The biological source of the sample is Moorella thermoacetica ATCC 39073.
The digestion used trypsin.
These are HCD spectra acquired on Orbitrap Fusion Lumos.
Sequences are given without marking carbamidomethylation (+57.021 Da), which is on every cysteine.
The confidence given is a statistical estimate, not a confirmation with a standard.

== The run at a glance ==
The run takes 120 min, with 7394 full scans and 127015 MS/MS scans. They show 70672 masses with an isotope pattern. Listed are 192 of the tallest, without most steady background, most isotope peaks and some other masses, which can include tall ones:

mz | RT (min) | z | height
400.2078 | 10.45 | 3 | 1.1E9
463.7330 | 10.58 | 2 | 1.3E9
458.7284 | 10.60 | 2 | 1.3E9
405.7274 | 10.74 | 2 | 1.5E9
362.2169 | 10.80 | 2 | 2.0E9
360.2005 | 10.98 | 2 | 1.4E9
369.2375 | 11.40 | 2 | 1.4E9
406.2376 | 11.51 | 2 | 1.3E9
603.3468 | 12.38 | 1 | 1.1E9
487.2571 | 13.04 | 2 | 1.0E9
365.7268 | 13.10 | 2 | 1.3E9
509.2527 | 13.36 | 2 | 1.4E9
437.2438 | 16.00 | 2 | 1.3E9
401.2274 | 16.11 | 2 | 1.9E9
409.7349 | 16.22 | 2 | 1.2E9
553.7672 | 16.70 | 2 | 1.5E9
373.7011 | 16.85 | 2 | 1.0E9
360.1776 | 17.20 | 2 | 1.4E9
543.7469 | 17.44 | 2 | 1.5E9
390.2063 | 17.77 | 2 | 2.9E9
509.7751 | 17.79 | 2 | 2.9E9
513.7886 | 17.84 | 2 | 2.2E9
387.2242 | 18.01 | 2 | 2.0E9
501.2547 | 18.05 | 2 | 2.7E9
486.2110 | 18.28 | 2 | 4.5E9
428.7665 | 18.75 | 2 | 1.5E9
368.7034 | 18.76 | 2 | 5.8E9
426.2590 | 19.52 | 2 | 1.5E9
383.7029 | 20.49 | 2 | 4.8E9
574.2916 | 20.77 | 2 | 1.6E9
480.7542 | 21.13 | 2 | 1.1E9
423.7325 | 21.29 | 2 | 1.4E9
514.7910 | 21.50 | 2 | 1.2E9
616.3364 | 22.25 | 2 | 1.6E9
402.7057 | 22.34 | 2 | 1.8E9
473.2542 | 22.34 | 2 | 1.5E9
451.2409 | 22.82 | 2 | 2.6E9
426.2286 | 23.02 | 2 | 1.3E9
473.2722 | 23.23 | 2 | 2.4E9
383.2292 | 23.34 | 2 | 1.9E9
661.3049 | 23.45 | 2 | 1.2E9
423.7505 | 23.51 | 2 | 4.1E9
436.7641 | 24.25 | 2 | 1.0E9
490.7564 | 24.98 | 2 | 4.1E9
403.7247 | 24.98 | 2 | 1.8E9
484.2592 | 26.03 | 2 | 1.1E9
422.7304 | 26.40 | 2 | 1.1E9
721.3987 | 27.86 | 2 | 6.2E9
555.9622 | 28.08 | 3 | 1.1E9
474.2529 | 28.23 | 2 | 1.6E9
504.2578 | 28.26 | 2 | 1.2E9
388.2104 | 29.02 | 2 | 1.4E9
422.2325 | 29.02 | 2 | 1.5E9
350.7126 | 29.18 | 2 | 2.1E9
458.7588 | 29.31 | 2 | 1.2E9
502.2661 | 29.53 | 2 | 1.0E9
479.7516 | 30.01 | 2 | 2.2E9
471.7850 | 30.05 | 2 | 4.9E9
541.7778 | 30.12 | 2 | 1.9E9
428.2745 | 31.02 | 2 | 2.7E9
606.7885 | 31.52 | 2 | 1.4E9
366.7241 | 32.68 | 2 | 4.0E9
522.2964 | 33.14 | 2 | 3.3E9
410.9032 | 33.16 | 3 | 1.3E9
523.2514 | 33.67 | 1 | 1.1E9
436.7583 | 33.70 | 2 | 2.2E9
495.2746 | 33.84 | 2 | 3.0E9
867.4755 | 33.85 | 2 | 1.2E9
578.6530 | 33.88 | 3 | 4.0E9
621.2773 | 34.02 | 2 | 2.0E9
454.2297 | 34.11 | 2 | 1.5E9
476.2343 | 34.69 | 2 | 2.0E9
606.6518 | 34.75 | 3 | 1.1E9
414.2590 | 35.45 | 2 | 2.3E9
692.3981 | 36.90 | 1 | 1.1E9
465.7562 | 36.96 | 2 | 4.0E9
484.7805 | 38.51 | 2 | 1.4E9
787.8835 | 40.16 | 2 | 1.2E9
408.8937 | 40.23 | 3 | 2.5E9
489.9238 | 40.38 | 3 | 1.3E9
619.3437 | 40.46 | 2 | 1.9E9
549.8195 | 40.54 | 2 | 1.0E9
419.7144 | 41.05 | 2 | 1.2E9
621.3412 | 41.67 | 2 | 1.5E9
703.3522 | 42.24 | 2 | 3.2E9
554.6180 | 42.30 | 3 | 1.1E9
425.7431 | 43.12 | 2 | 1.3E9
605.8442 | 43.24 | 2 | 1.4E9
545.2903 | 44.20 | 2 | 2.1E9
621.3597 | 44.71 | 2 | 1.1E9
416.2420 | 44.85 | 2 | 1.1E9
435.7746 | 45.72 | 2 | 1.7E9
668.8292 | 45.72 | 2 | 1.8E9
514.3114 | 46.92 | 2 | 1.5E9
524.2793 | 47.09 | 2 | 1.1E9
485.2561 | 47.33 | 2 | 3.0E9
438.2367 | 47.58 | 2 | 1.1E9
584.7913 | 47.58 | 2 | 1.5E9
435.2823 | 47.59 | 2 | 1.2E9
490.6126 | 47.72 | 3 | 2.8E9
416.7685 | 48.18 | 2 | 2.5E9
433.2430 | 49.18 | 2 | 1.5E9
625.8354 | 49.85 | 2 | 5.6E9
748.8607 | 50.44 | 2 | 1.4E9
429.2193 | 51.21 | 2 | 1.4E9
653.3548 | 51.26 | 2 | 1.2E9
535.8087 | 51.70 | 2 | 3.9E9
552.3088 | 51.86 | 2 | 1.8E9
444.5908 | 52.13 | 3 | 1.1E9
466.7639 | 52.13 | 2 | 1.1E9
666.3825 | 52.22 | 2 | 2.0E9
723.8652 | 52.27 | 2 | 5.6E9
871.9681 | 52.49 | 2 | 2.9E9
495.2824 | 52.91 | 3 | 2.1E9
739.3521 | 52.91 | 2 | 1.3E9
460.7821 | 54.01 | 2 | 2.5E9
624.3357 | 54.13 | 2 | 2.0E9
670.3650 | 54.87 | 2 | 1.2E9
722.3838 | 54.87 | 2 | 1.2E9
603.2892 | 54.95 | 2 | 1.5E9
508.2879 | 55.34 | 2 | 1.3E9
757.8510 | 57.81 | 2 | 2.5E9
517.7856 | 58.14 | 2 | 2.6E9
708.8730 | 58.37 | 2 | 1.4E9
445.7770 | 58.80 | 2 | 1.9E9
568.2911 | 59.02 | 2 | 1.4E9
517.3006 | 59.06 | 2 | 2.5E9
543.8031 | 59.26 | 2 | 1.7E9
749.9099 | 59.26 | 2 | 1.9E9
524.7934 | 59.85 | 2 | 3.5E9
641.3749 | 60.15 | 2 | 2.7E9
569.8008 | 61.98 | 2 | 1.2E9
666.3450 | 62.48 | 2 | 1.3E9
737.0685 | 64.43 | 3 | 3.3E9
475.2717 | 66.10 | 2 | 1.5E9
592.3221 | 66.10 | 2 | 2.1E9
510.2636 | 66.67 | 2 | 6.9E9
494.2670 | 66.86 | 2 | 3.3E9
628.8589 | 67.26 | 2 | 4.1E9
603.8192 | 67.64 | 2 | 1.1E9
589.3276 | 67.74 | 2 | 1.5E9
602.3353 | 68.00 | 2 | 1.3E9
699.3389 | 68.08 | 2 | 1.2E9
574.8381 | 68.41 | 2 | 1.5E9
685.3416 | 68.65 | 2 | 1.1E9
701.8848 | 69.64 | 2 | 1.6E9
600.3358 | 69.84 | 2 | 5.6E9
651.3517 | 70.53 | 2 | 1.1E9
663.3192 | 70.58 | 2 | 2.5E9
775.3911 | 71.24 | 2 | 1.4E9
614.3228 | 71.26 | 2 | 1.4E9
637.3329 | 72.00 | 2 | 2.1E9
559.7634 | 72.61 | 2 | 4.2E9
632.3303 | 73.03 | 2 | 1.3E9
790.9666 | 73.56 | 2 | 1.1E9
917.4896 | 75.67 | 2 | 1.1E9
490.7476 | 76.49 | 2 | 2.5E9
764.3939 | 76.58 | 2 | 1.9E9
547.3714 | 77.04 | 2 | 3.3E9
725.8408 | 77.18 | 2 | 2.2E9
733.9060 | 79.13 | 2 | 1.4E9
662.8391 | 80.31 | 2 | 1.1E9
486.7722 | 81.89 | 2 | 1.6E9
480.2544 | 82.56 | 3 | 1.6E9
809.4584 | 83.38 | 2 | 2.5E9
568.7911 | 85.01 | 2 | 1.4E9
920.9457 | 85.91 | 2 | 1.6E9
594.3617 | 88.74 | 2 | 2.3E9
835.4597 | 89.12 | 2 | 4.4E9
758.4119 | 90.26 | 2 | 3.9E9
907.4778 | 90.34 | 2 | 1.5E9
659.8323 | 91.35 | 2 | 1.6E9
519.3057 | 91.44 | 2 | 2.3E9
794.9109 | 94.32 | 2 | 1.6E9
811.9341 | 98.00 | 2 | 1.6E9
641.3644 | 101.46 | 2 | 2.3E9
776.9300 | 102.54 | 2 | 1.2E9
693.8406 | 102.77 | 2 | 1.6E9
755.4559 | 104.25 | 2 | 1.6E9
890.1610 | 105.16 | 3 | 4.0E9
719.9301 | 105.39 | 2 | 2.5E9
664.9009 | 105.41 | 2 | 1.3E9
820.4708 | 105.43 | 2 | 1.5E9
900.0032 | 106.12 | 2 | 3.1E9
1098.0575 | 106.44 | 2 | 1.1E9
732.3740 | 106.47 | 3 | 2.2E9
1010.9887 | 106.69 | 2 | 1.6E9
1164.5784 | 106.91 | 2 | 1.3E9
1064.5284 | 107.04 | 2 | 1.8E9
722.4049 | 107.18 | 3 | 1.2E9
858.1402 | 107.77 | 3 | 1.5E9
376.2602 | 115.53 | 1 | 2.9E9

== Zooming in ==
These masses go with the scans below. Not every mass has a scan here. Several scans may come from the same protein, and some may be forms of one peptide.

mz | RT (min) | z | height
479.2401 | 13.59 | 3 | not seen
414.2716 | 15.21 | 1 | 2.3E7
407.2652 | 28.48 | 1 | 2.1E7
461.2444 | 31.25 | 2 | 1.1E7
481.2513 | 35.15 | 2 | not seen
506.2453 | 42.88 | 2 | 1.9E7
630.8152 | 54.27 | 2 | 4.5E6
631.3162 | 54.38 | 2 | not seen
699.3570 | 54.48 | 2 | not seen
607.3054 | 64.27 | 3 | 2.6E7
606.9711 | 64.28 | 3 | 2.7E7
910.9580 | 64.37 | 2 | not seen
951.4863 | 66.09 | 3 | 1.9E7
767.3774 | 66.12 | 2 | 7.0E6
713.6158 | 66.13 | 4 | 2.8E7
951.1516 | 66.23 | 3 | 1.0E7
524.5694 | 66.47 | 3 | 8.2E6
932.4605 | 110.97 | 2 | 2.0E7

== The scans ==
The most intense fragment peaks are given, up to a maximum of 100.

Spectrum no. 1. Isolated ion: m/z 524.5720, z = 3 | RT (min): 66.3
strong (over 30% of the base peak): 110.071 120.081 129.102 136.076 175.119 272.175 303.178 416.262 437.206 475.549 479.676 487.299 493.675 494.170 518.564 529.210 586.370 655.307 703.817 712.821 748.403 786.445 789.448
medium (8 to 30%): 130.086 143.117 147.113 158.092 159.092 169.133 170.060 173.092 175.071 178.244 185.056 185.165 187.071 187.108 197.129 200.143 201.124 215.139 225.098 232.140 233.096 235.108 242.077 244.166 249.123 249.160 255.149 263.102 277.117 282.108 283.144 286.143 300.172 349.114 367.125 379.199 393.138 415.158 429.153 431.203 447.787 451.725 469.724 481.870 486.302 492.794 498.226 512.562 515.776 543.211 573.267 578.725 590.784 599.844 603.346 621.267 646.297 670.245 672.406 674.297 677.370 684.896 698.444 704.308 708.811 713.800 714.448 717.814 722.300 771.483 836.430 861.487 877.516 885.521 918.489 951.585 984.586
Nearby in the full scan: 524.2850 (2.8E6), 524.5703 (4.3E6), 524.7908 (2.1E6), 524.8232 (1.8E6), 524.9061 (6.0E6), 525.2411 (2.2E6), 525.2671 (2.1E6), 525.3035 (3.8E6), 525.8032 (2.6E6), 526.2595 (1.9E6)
Ranking:
  FDELEGQEVALAGR + a calcium ion in place of two protons (+37.947 Da) (site open)	0.90
Source protein: Lysine--tRNA ligase (lysS, Q2RM49)
Interpreted peaks: 712.821 y13^2; 120.081 imm. F; 487.299 y5; 518.564 precursor-18^3; 416.262 y4; 475.549 y13^3; 437.206 y12^3; 655.307 y12^2; 175.119 y1; 303.178 y3; 586.370 y6; 703.817 y13-18^2; 469.724 y9^2; 704.308 y13-17^2; 590.784 y11^2; 646.297 y12-18^2; 263.102 b2; 235.108 a2; 232.140 y2; 158.092 y1-17

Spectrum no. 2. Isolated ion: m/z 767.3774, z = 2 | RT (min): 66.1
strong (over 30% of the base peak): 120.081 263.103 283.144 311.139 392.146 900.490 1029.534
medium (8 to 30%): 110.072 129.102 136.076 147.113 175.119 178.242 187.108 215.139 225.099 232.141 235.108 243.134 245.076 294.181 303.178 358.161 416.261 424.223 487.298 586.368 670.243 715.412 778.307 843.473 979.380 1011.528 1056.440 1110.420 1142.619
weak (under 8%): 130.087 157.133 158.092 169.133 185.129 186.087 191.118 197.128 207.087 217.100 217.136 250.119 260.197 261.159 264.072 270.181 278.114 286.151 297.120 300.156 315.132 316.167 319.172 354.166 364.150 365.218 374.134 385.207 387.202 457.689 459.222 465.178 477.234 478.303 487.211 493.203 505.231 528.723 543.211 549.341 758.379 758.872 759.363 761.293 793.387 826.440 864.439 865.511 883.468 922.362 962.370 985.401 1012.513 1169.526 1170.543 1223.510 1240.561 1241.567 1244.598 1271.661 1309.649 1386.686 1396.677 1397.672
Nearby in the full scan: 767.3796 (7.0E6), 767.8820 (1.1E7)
Compared with scan 1, the neutral mass is about 37.95 Da lighter. The peaks in common include scan 1's b2, y1, y2, y3, y4, y5 and y6.
Ranking:
  FDELEGQEVALAGR	0.90
Source protein: Lysine--tRNA ligase (lysS, Q2RM49)
Interpreted peaks: 900.490 y9; 1029.534 y10; 263.103 b2; 392.146 b3; 120.081 imm. F; 487.298 y5; 715.412 y7; 586.368 y6; 303.178 y3; 235.108 a2; 1142.619 y11; 245.076 internal DE; 416.261 y4; 232.141 y2; 843.473 y8; 215.139 internal EL-28; 175.119 y1; 243.134 internal EL; 358.161 internal DEL; 1011.528 y10-18; 1012.513 y10-17; 883.468 y9-17; 1271.661 y12; 505.231 b4; 374.134 b3-18; 185.129 internal AL; 758.872 precursor-17^2; 315.132 internal EGQ; 758.379 precursor-18^2; 826.440 y8-17; 364.150 a3; 1386.686 y13; 157.133 internal AL-28; 297.120 internal EGQ-18; 477.234 a4; 286.151 y3-17; 300.156 internal LEG; 186.087 internal GQ; 158.092 y1-17
Probable second peptide in the scan: HSSDNEPFAALAFK, charge 2, m/z 767.37; its peaks: 147.113 y1; 225.099 b2; 294.181 y2; 365.218 y3; 478.303 y4; 549.341 y5; 670.243 b6; 985.401 b9; 1056.440 b10; 1169.526 b11; 1240.561 b12; 1309.649 y12; 1396.677 y13

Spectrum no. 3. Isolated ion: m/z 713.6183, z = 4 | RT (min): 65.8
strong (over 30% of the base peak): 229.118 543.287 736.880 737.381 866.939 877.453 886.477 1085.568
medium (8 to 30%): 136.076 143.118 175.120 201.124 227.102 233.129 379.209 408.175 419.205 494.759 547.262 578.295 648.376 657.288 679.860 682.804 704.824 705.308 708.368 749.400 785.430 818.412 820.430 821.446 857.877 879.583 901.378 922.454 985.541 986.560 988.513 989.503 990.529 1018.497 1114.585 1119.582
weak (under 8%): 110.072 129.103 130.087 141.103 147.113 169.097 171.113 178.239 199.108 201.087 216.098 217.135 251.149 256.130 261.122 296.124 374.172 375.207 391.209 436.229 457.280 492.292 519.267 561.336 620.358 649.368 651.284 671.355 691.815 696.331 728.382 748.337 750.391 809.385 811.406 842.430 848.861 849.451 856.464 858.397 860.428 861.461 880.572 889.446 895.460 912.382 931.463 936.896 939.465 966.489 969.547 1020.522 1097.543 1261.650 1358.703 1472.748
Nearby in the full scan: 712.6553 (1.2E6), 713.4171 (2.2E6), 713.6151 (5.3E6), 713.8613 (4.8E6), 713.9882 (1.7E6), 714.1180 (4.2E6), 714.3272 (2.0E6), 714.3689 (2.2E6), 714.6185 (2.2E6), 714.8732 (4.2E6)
Ranking:
  LHQLQEAGIEPYGGPFEVTHSTTAIR	0.99
Source protein: Lysine--tRNA ligase (lysS, Q2RM49)
Interpreted peaks: 877.453 b8; 866.939 y16^2; 737.381 y14^2 iso1; 736.880 y14^2; 886.477 y8; 229.118 internal EV; 818.412 y15^2; 233.129 internal PY-28; 648.376 y6; 990.529 b9; 143.118 internal GI-28; 136.076 imm. Y; 679.860 y12^2; 578.295 y16^3; 785.430 y7; 708.368 y13^2; 985.541 y9; 379.209 b3; 749.400 b6; 1119.582 b10; 175.120 y1; 201.124 internal VT; 1114.585 y10; 820.430 b7; 227.102 internal EP; 922.454 y17-18^2; 1358.703 y12; 251.149 b2; 1472.748 y14; 261.122 internal PY; 620.358 b5; 110.072 imm. H; 492.292 b4; 671.355 y12-17^2; 1097.543 y10-17; 561.336 y5; 171.113 internal GI; 860.428 b8-17; 374.172 internal PFE; 931.463 y17^2; 199.108 internal EP-28; 1261.650 y11; 375.207 b6^2; 201.087 internal EA

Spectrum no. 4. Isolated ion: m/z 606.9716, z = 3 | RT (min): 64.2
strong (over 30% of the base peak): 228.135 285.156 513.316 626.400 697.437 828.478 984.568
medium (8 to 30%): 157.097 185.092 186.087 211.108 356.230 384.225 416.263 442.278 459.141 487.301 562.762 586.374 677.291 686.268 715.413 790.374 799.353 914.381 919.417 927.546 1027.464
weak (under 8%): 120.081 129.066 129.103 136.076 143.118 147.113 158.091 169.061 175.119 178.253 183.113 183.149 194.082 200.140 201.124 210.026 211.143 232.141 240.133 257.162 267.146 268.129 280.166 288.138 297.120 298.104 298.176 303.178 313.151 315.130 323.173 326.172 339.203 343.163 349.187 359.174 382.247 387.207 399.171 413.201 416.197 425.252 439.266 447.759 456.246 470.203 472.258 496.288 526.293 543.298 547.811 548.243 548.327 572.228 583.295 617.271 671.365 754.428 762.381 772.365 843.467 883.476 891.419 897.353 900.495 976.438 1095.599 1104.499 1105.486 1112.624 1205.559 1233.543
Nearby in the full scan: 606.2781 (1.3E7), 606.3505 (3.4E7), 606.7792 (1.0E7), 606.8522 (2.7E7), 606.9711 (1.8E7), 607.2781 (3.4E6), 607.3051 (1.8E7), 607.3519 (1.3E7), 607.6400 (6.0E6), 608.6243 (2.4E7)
Against scan 2, this peptide measures about 285.15 Da heavier. Recurring here: that scan's y2, y3, y4, y5, y6, y7, y8 and y9. Moved by the same mass: that scan's b2 to 548.243 (b4 here), b3 to 677.291 (b5 here), b4 to 790.374 (b6 here).
Ranking:
  ERFDELEGQEVALAGR	0.99
Source protein: Lysine--tRNA ligase (lysS, Q2RM49)
Interpreted peaks: 487.301 y5; 586.374 y6; 919.417 b7; 715.413 y7; 790.374 b6; 677.291 b5; 416.263 y4; 303.178 y3; 1233.543 b10; 175.119 y1; 1104.499 b9; 232.141 y2; 976.438 b8; 900.495 y9; 416.197 b3-17; 548.243 b4; 891.419 a7; 617.271 b10^2; 762.381 a6; 772.365 b6-18; 120.081 imm. F; 158.091 y1-17; 843.467 y8
Probable second peptide in the scan: VQGVMAIAPLGR, charge 2, m/z 606.35; its peaks: 228.135 b2; 285.156 b3; 384.225 b4; 442.278 y4; 513.316 y5; 626.400 y6; 697.437 y7; 828.478 y8; 927.546 y9; 984.568 y10; 1112.624 y11

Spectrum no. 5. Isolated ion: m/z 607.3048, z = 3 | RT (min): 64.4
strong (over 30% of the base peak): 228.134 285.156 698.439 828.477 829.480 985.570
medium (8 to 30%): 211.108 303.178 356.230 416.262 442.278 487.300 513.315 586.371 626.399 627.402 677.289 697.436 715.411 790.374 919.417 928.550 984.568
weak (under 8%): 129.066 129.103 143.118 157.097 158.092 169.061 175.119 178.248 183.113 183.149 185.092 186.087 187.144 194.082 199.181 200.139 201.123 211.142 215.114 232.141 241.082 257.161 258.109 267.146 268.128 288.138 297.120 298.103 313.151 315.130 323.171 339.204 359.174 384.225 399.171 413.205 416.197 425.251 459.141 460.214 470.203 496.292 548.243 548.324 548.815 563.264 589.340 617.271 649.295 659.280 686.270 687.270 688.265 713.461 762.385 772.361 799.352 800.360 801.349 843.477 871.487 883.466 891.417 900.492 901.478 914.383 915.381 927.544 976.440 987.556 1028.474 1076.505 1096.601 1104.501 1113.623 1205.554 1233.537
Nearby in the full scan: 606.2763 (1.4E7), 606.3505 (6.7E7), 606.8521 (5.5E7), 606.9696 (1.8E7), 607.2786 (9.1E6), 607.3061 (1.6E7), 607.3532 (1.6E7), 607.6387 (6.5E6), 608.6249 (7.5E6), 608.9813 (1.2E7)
Ranking:
  ERFDELEGQEVALAGR as its M+1 isotope	0.99
Source protein: Lysine--tRNA ligase (lysS, Q2RM49)
Interpreted peaks: 487.300 y5; 586.371 y6; 715.411 y7; 790.374 b6; 919.417 b7; 677.289 b5; 416.262 y4; 303.178 y3; 1233.537 b10; 1104.501 b9; 976.440 b8; 900.492 y9; 175.119 y1; 232.141 y2; 891.417 a7; 617.271 b10^2; 416.197 b3-17; 315.130 internal EGQ; 548.243 b4; 297.120 internal EGQ-18; 772.361 b6-18; 762.385 a6; 883.466 y9-17; 460.214 b7^2; 158.092 y1-17; 843.477 y8; 1205.554 a10; 215.114 y2-17; 649.295 a5; 659.280 b5-18; 1076.505 a9

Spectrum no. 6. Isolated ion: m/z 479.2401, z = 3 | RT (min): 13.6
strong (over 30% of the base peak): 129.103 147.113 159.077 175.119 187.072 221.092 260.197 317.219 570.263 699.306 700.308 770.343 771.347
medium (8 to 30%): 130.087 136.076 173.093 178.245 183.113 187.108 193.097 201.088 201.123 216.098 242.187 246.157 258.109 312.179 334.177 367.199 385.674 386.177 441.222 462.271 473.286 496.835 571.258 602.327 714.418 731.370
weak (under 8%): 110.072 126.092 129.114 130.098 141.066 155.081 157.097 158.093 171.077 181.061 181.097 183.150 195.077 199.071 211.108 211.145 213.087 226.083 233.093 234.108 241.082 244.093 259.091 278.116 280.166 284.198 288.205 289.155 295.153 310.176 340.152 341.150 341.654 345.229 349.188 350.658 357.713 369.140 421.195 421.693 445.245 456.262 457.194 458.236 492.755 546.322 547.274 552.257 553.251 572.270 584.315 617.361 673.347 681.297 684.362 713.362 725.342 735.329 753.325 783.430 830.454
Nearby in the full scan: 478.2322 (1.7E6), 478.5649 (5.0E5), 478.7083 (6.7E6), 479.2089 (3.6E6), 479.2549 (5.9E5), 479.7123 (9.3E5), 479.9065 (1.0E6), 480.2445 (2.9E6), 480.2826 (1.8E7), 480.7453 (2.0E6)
Ranking: unknown

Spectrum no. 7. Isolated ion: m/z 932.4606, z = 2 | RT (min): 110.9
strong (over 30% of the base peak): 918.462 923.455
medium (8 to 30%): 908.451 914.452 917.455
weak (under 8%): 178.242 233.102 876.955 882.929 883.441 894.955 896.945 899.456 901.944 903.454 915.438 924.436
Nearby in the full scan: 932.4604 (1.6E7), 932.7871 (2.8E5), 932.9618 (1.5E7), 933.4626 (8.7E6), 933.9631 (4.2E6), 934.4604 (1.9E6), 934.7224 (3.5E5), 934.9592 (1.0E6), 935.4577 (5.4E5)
Ranking: unidentified

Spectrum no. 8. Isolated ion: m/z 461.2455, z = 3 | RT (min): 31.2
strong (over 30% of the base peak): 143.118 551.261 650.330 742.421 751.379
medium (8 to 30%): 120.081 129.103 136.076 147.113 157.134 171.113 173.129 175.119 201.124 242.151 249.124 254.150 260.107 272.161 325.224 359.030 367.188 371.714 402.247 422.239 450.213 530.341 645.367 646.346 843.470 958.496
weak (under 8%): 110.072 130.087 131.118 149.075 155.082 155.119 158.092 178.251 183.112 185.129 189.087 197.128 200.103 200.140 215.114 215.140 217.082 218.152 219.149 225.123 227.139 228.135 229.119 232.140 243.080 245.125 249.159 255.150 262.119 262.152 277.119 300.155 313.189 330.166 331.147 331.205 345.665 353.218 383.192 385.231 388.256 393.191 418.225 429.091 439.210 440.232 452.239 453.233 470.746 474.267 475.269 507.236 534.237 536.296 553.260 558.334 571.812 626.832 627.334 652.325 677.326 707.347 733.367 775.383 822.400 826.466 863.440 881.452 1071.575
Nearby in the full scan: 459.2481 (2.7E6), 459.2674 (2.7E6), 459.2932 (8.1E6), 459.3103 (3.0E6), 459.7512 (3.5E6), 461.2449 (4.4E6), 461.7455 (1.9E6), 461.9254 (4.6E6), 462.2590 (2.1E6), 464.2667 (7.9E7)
Ranking: not identified
A peptide near this m/z would explain some peaks: GLTVTGMSR, charge 2, m/z 461.25; its peaks: 171.113 b2; 175.119 y1; 262.152 y2; 272.161 b3; 393.191 y3; 450.213 y4; 551.261 y5; 650.330 y6; 751.379 y7

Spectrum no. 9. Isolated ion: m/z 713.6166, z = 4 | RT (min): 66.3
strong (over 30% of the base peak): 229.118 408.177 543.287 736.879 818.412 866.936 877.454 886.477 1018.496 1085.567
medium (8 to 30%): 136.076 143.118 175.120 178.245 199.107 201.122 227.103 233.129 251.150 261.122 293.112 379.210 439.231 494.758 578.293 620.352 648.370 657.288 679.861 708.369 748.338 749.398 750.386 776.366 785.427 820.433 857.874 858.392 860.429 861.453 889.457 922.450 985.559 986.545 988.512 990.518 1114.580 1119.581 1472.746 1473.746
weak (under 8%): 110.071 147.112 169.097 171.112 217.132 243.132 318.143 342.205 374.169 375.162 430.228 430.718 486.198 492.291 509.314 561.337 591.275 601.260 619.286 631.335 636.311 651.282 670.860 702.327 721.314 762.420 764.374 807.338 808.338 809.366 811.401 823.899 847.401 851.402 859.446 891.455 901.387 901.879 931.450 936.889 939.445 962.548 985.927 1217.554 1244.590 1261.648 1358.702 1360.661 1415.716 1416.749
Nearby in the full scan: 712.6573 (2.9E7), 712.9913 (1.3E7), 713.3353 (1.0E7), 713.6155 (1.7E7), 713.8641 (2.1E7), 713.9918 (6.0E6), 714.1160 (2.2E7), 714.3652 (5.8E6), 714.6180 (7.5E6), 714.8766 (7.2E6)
The same precursor as scan 3 and at about the same time. The peaks in common include scan 3's y12^2, y13^2, y14, y14^2, y15^2, y16^2, y16^3 and y17^2.
Ranking:
  LHQLQEAGIEPYGGPFEVTHSTTAIR	0.99
Source protein: Lysine--tRNA ligase (lysS, Q2RM49)
Interpreted peaks: 866.936 y16^2; 877.454 b8; 736.879 y14^2; 886.477 y8; 818.412 y15^2; 229.118 internal EV; 233.129 internal PY-28; 227.103 internal EP; 679.861 y12^2; 648.370 y6; 708.369 y13^2; 785.427 y7; 749.398 b6; 379.210 b3; 143.118 internal GI-28; 922.450 y17-18^2; 1119.581 b10; 136.076 imm. Y; 578.293 y16^3; 1114.580 y10; 820.433 b7; 175.120 y1; 199.107 internal EP-28; 620.352 b5; 251.150 b2; 261.122 internal PY; 860.429 b8-17; 1473.746 y14 iso1; 1472.746 y14; 439.231 b8^2; 201.122 internal VT; 1358.702 y12; 318.143 internal PYG; 374.169 internal PFE; 492.291 b4; 171.112 internal GI; 1415.716 y13; 859.446 b8-18; 110.071 imm. H; 561.337 y5; 430.718 b8-17^2; 430.228 b8-18^2; 1261.648 y11; 931.450 y17^2; 670.860 y12-18^2; 631.335 y11^2; 619.286 internal PYGGPF; 764.374 b21^3; 243.132 internal IE; 1360.661 y25-18^2

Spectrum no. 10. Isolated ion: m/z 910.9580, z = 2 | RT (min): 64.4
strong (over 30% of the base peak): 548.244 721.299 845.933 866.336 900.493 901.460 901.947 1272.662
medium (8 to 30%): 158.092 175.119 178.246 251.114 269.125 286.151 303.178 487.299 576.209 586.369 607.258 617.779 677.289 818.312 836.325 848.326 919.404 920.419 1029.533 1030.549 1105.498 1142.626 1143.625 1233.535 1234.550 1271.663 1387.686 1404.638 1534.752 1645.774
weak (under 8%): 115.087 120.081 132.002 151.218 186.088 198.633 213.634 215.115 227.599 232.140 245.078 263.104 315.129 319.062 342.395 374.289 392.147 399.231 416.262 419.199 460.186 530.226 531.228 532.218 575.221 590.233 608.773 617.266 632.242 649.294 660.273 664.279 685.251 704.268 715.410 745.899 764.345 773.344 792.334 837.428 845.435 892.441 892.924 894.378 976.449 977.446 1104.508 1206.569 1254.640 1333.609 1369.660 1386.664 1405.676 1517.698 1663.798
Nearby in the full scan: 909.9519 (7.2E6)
Ranking:
  ERFDELEGQEVALAGR as its M+2 isotope	0.99
Source protein: Lysine--tRNA ligase (lysS, Q2RM49)
Interpreted peaks: 548.244 b4; 845.933 y15^2 iso1; 1272.662 y12 iso1; 900.493 y9; 175.119 y1; 1143.625 y11 iso1; 286.151 b2; 1271.663 y12; 269.125 b2-17; 303.178 y3; 1142.626 y11; 586.369 y6; 919.404 b7; 677.289 b5; 487.299 y5; 1029.533 y10; 1233.535 b10; 158.092 y1-17; 232.140 y2; 416.262 y4; 1254.640 y12-17; 617.266 b10^2; 845.435 y15^2; 1386.664 y13; 1104.508 b9; 399.231 y4-17; 715.410 y7; 660.273 b5-17; 531.228 b4-17; 392.147 internal FDE; 977.446 b8 iso1; 315.129 internal EGQ; 773.344 b6-17; 649.294 a5; 976.449 b8; 530.226 b4-18; 120.081 imm. F; 1369.660 y13-17; 215.115 y2-17

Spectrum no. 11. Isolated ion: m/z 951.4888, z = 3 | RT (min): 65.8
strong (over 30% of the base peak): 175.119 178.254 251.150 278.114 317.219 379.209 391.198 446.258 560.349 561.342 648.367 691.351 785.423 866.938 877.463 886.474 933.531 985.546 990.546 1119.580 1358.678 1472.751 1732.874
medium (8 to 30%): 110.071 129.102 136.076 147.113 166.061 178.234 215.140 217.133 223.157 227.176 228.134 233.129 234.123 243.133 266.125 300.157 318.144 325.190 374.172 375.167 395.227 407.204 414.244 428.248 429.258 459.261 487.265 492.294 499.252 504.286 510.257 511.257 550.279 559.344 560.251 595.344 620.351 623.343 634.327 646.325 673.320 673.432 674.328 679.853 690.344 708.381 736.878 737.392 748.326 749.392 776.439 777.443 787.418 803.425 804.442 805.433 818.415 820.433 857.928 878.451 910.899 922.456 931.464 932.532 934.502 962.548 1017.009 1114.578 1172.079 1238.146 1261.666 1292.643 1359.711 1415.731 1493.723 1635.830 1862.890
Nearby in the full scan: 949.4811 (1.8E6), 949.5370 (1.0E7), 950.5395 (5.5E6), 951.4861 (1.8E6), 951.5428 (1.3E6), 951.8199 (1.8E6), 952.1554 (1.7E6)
Ranking:
  LHQLQEAGIEPYGGPFEVTHSTTAIR as its M+1 isotope	0.99
Source protein: Lysine--tRNA ligase (lysS, Q2RM49)
Interpreted peaks: 251.150 b2; 278.114 internal YGG; 886.474 y8; 379.209 b3; 866.938 y16^2; 985.546 y9; 1732.874 y16; 785.423 y7; 648.367 y6; 1119.580 b10; 175.119 y1; 990.546 b9; 877.463 b8; 561.342 y5; 1472.751 y14; 1114.578 y10; 136.076 imm. Y; 736.878 y14^2; 749.392 b6; 922.456 y17-18^2; 820.433 b7; 1415.731 y13; 818.415 y15^2; 492.294 b4; 620.351 b5; 223.157 a2; 1635.830 y15; 110.071 imm. H; 708.381 y13^2; 679.853 y12^2; 1261.666 y11; 243.133 internal IE; 300.157 internal GIE; 1292.643 y24-17^2; 690.344 b12^2; 374.172 internal PFE; 931.464 y17^2; 215.140 internal IE-28; 1172.079 y22-17^2; 375.167 internal PYGG; 857.928 y16-18^2; 1493.723 b14; 962.548 a9; 318.144 internal PYG; 499.252 internal QLQE; 266.125 internal HQ; 487.265 b9-17^2

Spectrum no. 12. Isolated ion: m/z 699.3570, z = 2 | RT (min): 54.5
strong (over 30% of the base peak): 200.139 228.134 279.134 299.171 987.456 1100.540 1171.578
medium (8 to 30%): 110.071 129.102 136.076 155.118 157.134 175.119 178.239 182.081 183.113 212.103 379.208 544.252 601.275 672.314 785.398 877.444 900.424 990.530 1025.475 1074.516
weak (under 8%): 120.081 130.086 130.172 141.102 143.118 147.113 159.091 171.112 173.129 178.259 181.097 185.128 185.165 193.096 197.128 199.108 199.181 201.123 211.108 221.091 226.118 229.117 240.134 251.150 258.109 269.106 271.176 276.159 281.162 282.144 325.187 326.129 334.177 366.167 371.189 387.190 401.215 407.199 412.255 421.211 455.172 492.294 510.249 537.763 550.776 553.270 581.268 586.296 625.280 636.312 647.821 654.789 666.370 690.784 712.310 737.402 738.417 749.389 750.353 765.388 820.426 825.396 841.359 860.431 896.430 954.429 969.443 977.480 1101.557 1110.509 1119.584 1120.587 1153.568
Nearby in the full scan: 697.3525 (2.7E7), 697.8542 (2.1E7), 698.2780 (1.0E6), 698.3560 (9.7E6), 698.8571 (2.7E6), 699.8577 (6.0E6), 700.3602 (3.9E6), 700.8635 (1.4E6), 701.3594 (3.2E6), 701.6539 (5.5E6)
Against scan 9, this peptide measures about 1453.74 Da lighter. Shared peaks include that scan's b2, b3, b4, b6, b7, b8 and b10.
Ranking:
  LHQLQEAGIEPY	0.90
Source protein: Lysine--tRNA ligase (lysS, Q2RM49)
Interpreted peaks: 279.134 y2; 379.208 b3; 877.444 b8; 136.076 imm. Y; 110.071 imm. H; 182.081 y1; 990.530 b9; 1120.587 b10 iso1; 1119.584 b10; 251.150 b2; 749.389 b6; 820.426 b7; 1101.557 b10-18; 492.294 b4; 860.431 b8-17

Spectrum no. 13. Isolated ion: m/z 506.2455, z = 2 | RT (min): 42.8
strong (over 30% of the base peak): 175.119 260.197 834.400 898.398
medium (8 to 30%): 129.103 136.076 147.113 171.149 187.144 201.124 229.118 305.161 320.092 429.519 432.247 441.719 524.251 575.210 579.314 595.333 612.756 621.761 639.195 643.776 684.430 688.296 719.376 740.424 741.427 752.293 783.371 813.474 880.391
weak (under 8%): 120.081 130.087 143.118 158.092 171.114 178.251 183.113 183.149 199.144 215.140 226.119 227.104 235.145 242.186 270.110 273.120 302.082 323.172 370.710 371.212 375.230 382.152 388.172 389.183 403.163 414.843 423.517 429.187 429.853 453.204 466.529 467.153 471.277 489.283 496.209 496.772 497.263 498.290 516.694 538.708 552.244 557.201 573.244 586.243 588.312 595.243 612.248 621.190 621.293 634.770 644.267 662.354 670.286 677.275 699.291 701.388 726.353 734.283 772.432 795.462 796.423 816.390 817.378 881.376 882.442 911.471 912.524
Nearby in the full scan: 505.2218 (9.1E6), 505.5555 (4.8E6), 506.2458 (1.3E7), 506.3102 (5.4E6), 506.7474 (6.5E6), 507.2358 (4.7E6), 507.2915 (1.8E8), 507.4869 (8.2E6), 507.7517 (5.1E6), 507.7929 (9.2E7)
Ranking: unidentified

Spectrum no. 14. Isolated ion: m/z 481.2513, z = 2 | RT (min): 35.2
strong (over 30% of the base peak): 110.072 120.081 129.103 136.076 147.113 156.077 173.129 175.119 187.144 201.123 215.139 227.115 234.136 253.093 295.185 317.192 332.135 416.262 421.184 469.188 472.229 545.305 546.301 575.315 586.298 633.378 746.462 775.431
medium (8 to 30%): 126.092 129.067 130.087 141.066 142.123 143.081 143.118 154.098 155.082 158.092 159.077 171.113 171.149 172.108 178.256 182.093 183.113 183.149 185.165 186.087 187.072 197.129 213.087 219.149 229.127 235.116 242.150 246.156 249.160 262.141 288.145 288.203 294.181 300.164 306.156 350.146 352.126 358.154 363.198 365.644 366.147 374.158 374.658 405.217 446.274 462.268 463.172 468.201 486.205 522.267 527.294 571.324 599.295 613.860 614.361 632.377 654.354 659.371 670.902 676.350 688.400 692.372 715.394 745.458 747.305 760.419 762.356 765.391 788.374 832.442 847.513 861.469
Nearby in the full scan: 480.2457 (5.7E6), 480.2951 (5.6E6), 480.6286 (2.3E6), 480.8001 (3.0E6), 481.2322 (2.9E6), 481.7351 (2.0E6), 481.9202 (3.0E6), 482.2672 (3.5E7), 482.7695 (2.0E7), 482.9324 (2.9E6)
Ranking:
  GESIESLAR	0.90
Source protein: Uncharacterized protein (MOTE_12380, A0A1J5P6S1, Neomoorella thermoacetica)
Interpreted peaks: 175.119 y1; 575.315 y5; 775.431 y7; 158.092 y1-17; 187.072 b2; 446.274 y4; 159.077 a2; 246.156 y2; 688.400 y6; 229.127 y2-17

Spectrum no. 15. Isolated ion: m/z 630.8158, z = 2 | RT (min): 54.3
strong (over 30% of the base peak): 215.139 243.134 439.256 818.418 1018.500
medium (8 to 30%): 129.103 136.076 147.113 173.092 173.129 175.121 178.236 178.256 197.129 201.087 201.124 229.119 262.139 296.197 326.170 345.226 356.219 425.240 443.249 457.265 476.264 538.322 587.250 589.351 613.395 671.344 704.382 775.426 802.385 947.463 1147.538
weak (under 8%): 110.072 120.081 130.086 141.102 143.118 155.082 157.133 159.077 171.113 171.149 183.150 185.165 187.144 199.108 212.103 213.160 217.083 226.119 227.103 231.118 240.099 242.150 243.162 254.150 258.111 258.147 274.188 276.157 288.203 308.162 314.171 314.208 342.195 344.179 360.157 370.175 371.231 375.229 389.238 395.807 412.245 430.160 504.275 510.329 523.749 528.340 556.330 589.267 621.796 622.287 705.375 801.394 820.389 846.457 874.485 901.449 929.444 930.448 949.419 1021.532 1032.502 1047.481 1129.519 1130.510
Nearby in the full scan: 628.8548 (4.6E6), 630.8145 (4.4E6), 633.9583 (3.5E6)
Ranking:
  LEAENDLMAVR	0.99
Source protein: Lysine--tRNA ligase (lysS, Q2RM49)
Interpreted peaks: 243.134 b2; 215.139 a2; 1018.500 y9; 818.418 y7; 589.351 y5; 947.463 y8; 201.124 internal DL-28; 175.121 y1; 476.264 y4; 704.382 y6; 1147.538 y10; 345.226 y3; 229.119 internal DL; 173.092 internal EA-28; 201.087 internal EA; 314.171 b3; 344.179 y6-17^2; 1130.510 y10-17; 274.188 y2; 360.157 internal DLM; 1129.519 y10-18; 143.118 internal AV-28; 930.448 y8-17; 929.444 y8-18; 171.113 internal AV; 430.160 internal AEND; 801.394 y7-17

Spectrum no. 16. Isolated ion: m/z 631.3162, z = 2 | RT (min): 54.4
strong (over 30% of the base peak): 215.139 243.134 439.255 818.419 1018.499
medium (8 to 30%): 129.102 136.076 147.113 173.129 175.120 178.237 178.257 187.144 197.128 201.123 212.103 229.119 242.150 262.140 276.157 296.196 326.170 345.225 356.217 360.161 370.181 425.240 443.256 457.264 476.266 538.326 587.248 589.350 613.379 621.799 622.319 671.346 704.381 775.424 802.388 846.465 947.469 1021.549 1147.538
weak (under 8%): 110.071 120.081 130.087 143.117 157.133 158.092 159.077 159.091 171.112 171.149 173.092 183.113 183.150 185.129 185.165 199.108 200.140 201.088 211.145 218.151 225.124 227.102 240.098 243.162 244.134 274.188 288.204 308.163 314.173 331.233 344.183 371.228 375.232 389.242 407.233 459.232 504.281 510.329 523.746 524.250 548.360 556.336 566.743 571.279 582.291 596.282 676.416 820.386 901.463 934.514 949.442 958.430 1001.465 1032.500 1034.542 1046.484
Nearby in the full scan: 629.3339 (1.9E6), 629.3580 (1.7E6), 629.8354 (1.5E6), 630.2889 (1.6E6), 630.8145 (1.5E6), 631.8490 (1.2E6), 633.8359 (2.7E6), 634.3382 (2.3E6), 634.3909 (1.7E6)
Ranking:
  LEAENDLMAVR as its M+1 isotope	0.99
Source protein: Lysine--tRNA ligase (lysS, Q2RM49)
Interpreted peaks: 243.134 b2; 215.139 a2; 1018.499 y9; 818.419 y7; 175.120 y1; 589.350 y5; 947.469 y8; 704.381 y6; 476.266 y4; 1147.538 y10; 345.225 y3; 360.161 internal DLM; 344.183 y6-17^2; 314.173 b3; 1001.465 y9-17; 274.188 y2; 158.092 y1-17; 225.124 b2-18

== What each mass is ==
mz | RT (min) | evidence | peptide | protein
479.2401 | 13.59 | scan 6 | unassigned | -
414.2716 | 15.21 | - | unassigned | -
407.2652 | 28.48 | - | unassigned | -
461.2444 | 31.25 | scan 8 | unassigned | -
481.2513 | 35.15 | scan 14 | GESIESLAR | Uncharacterized protein (A0A1J5P6S1)
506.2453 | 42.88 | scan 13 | unassigned | -
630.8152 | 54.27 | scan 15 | LEAENDLMAVR | lysS
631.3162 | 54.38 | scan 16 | LEAENDLMAVR as its M+1 isotope | lysS
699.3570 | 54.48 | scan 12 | LHQLQEAGIEPY | lysS
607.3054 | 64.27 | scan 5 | ERFDELEGQEVALAGR as its M+1 isotope | lysS
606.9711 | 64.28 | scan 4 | ERFDELEGQEVALAGR | lysS
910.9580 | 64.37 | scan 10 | ERFDELEGQEVALAGR as its M+2 isotope | lysS
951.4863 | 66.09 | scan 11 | LHQLQEAGIEPYGGPFEVTHSTTAIR as its M+1 isotope | lysS
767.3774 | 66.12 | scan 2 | FDELEGQEVALAGR | lysS
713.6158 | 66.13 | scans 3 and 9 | LHQLQEAGIEPYGGPFEVTHSTTAIR | lysS
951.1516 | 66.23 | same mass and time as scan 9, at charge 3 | LHQLQEAGIEPYGGPFEVTHSTTAIR | lysS
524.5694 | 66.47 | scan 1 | FDELEGQEVALAGR with a calcium ion in place of two protons (+37.947 Da) (unlocalised) | lysS
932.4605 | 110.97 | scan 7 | unassigned | -

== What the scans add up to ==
- Scans 1, 2, 3, 4, 5, 9, 10, 11, 12, 15 and 16: 5 peptides of Lysine--tRNA ligase (lysS, Q2RM49). These scans cover residues 3-13 and 17-58 of its 489 residues.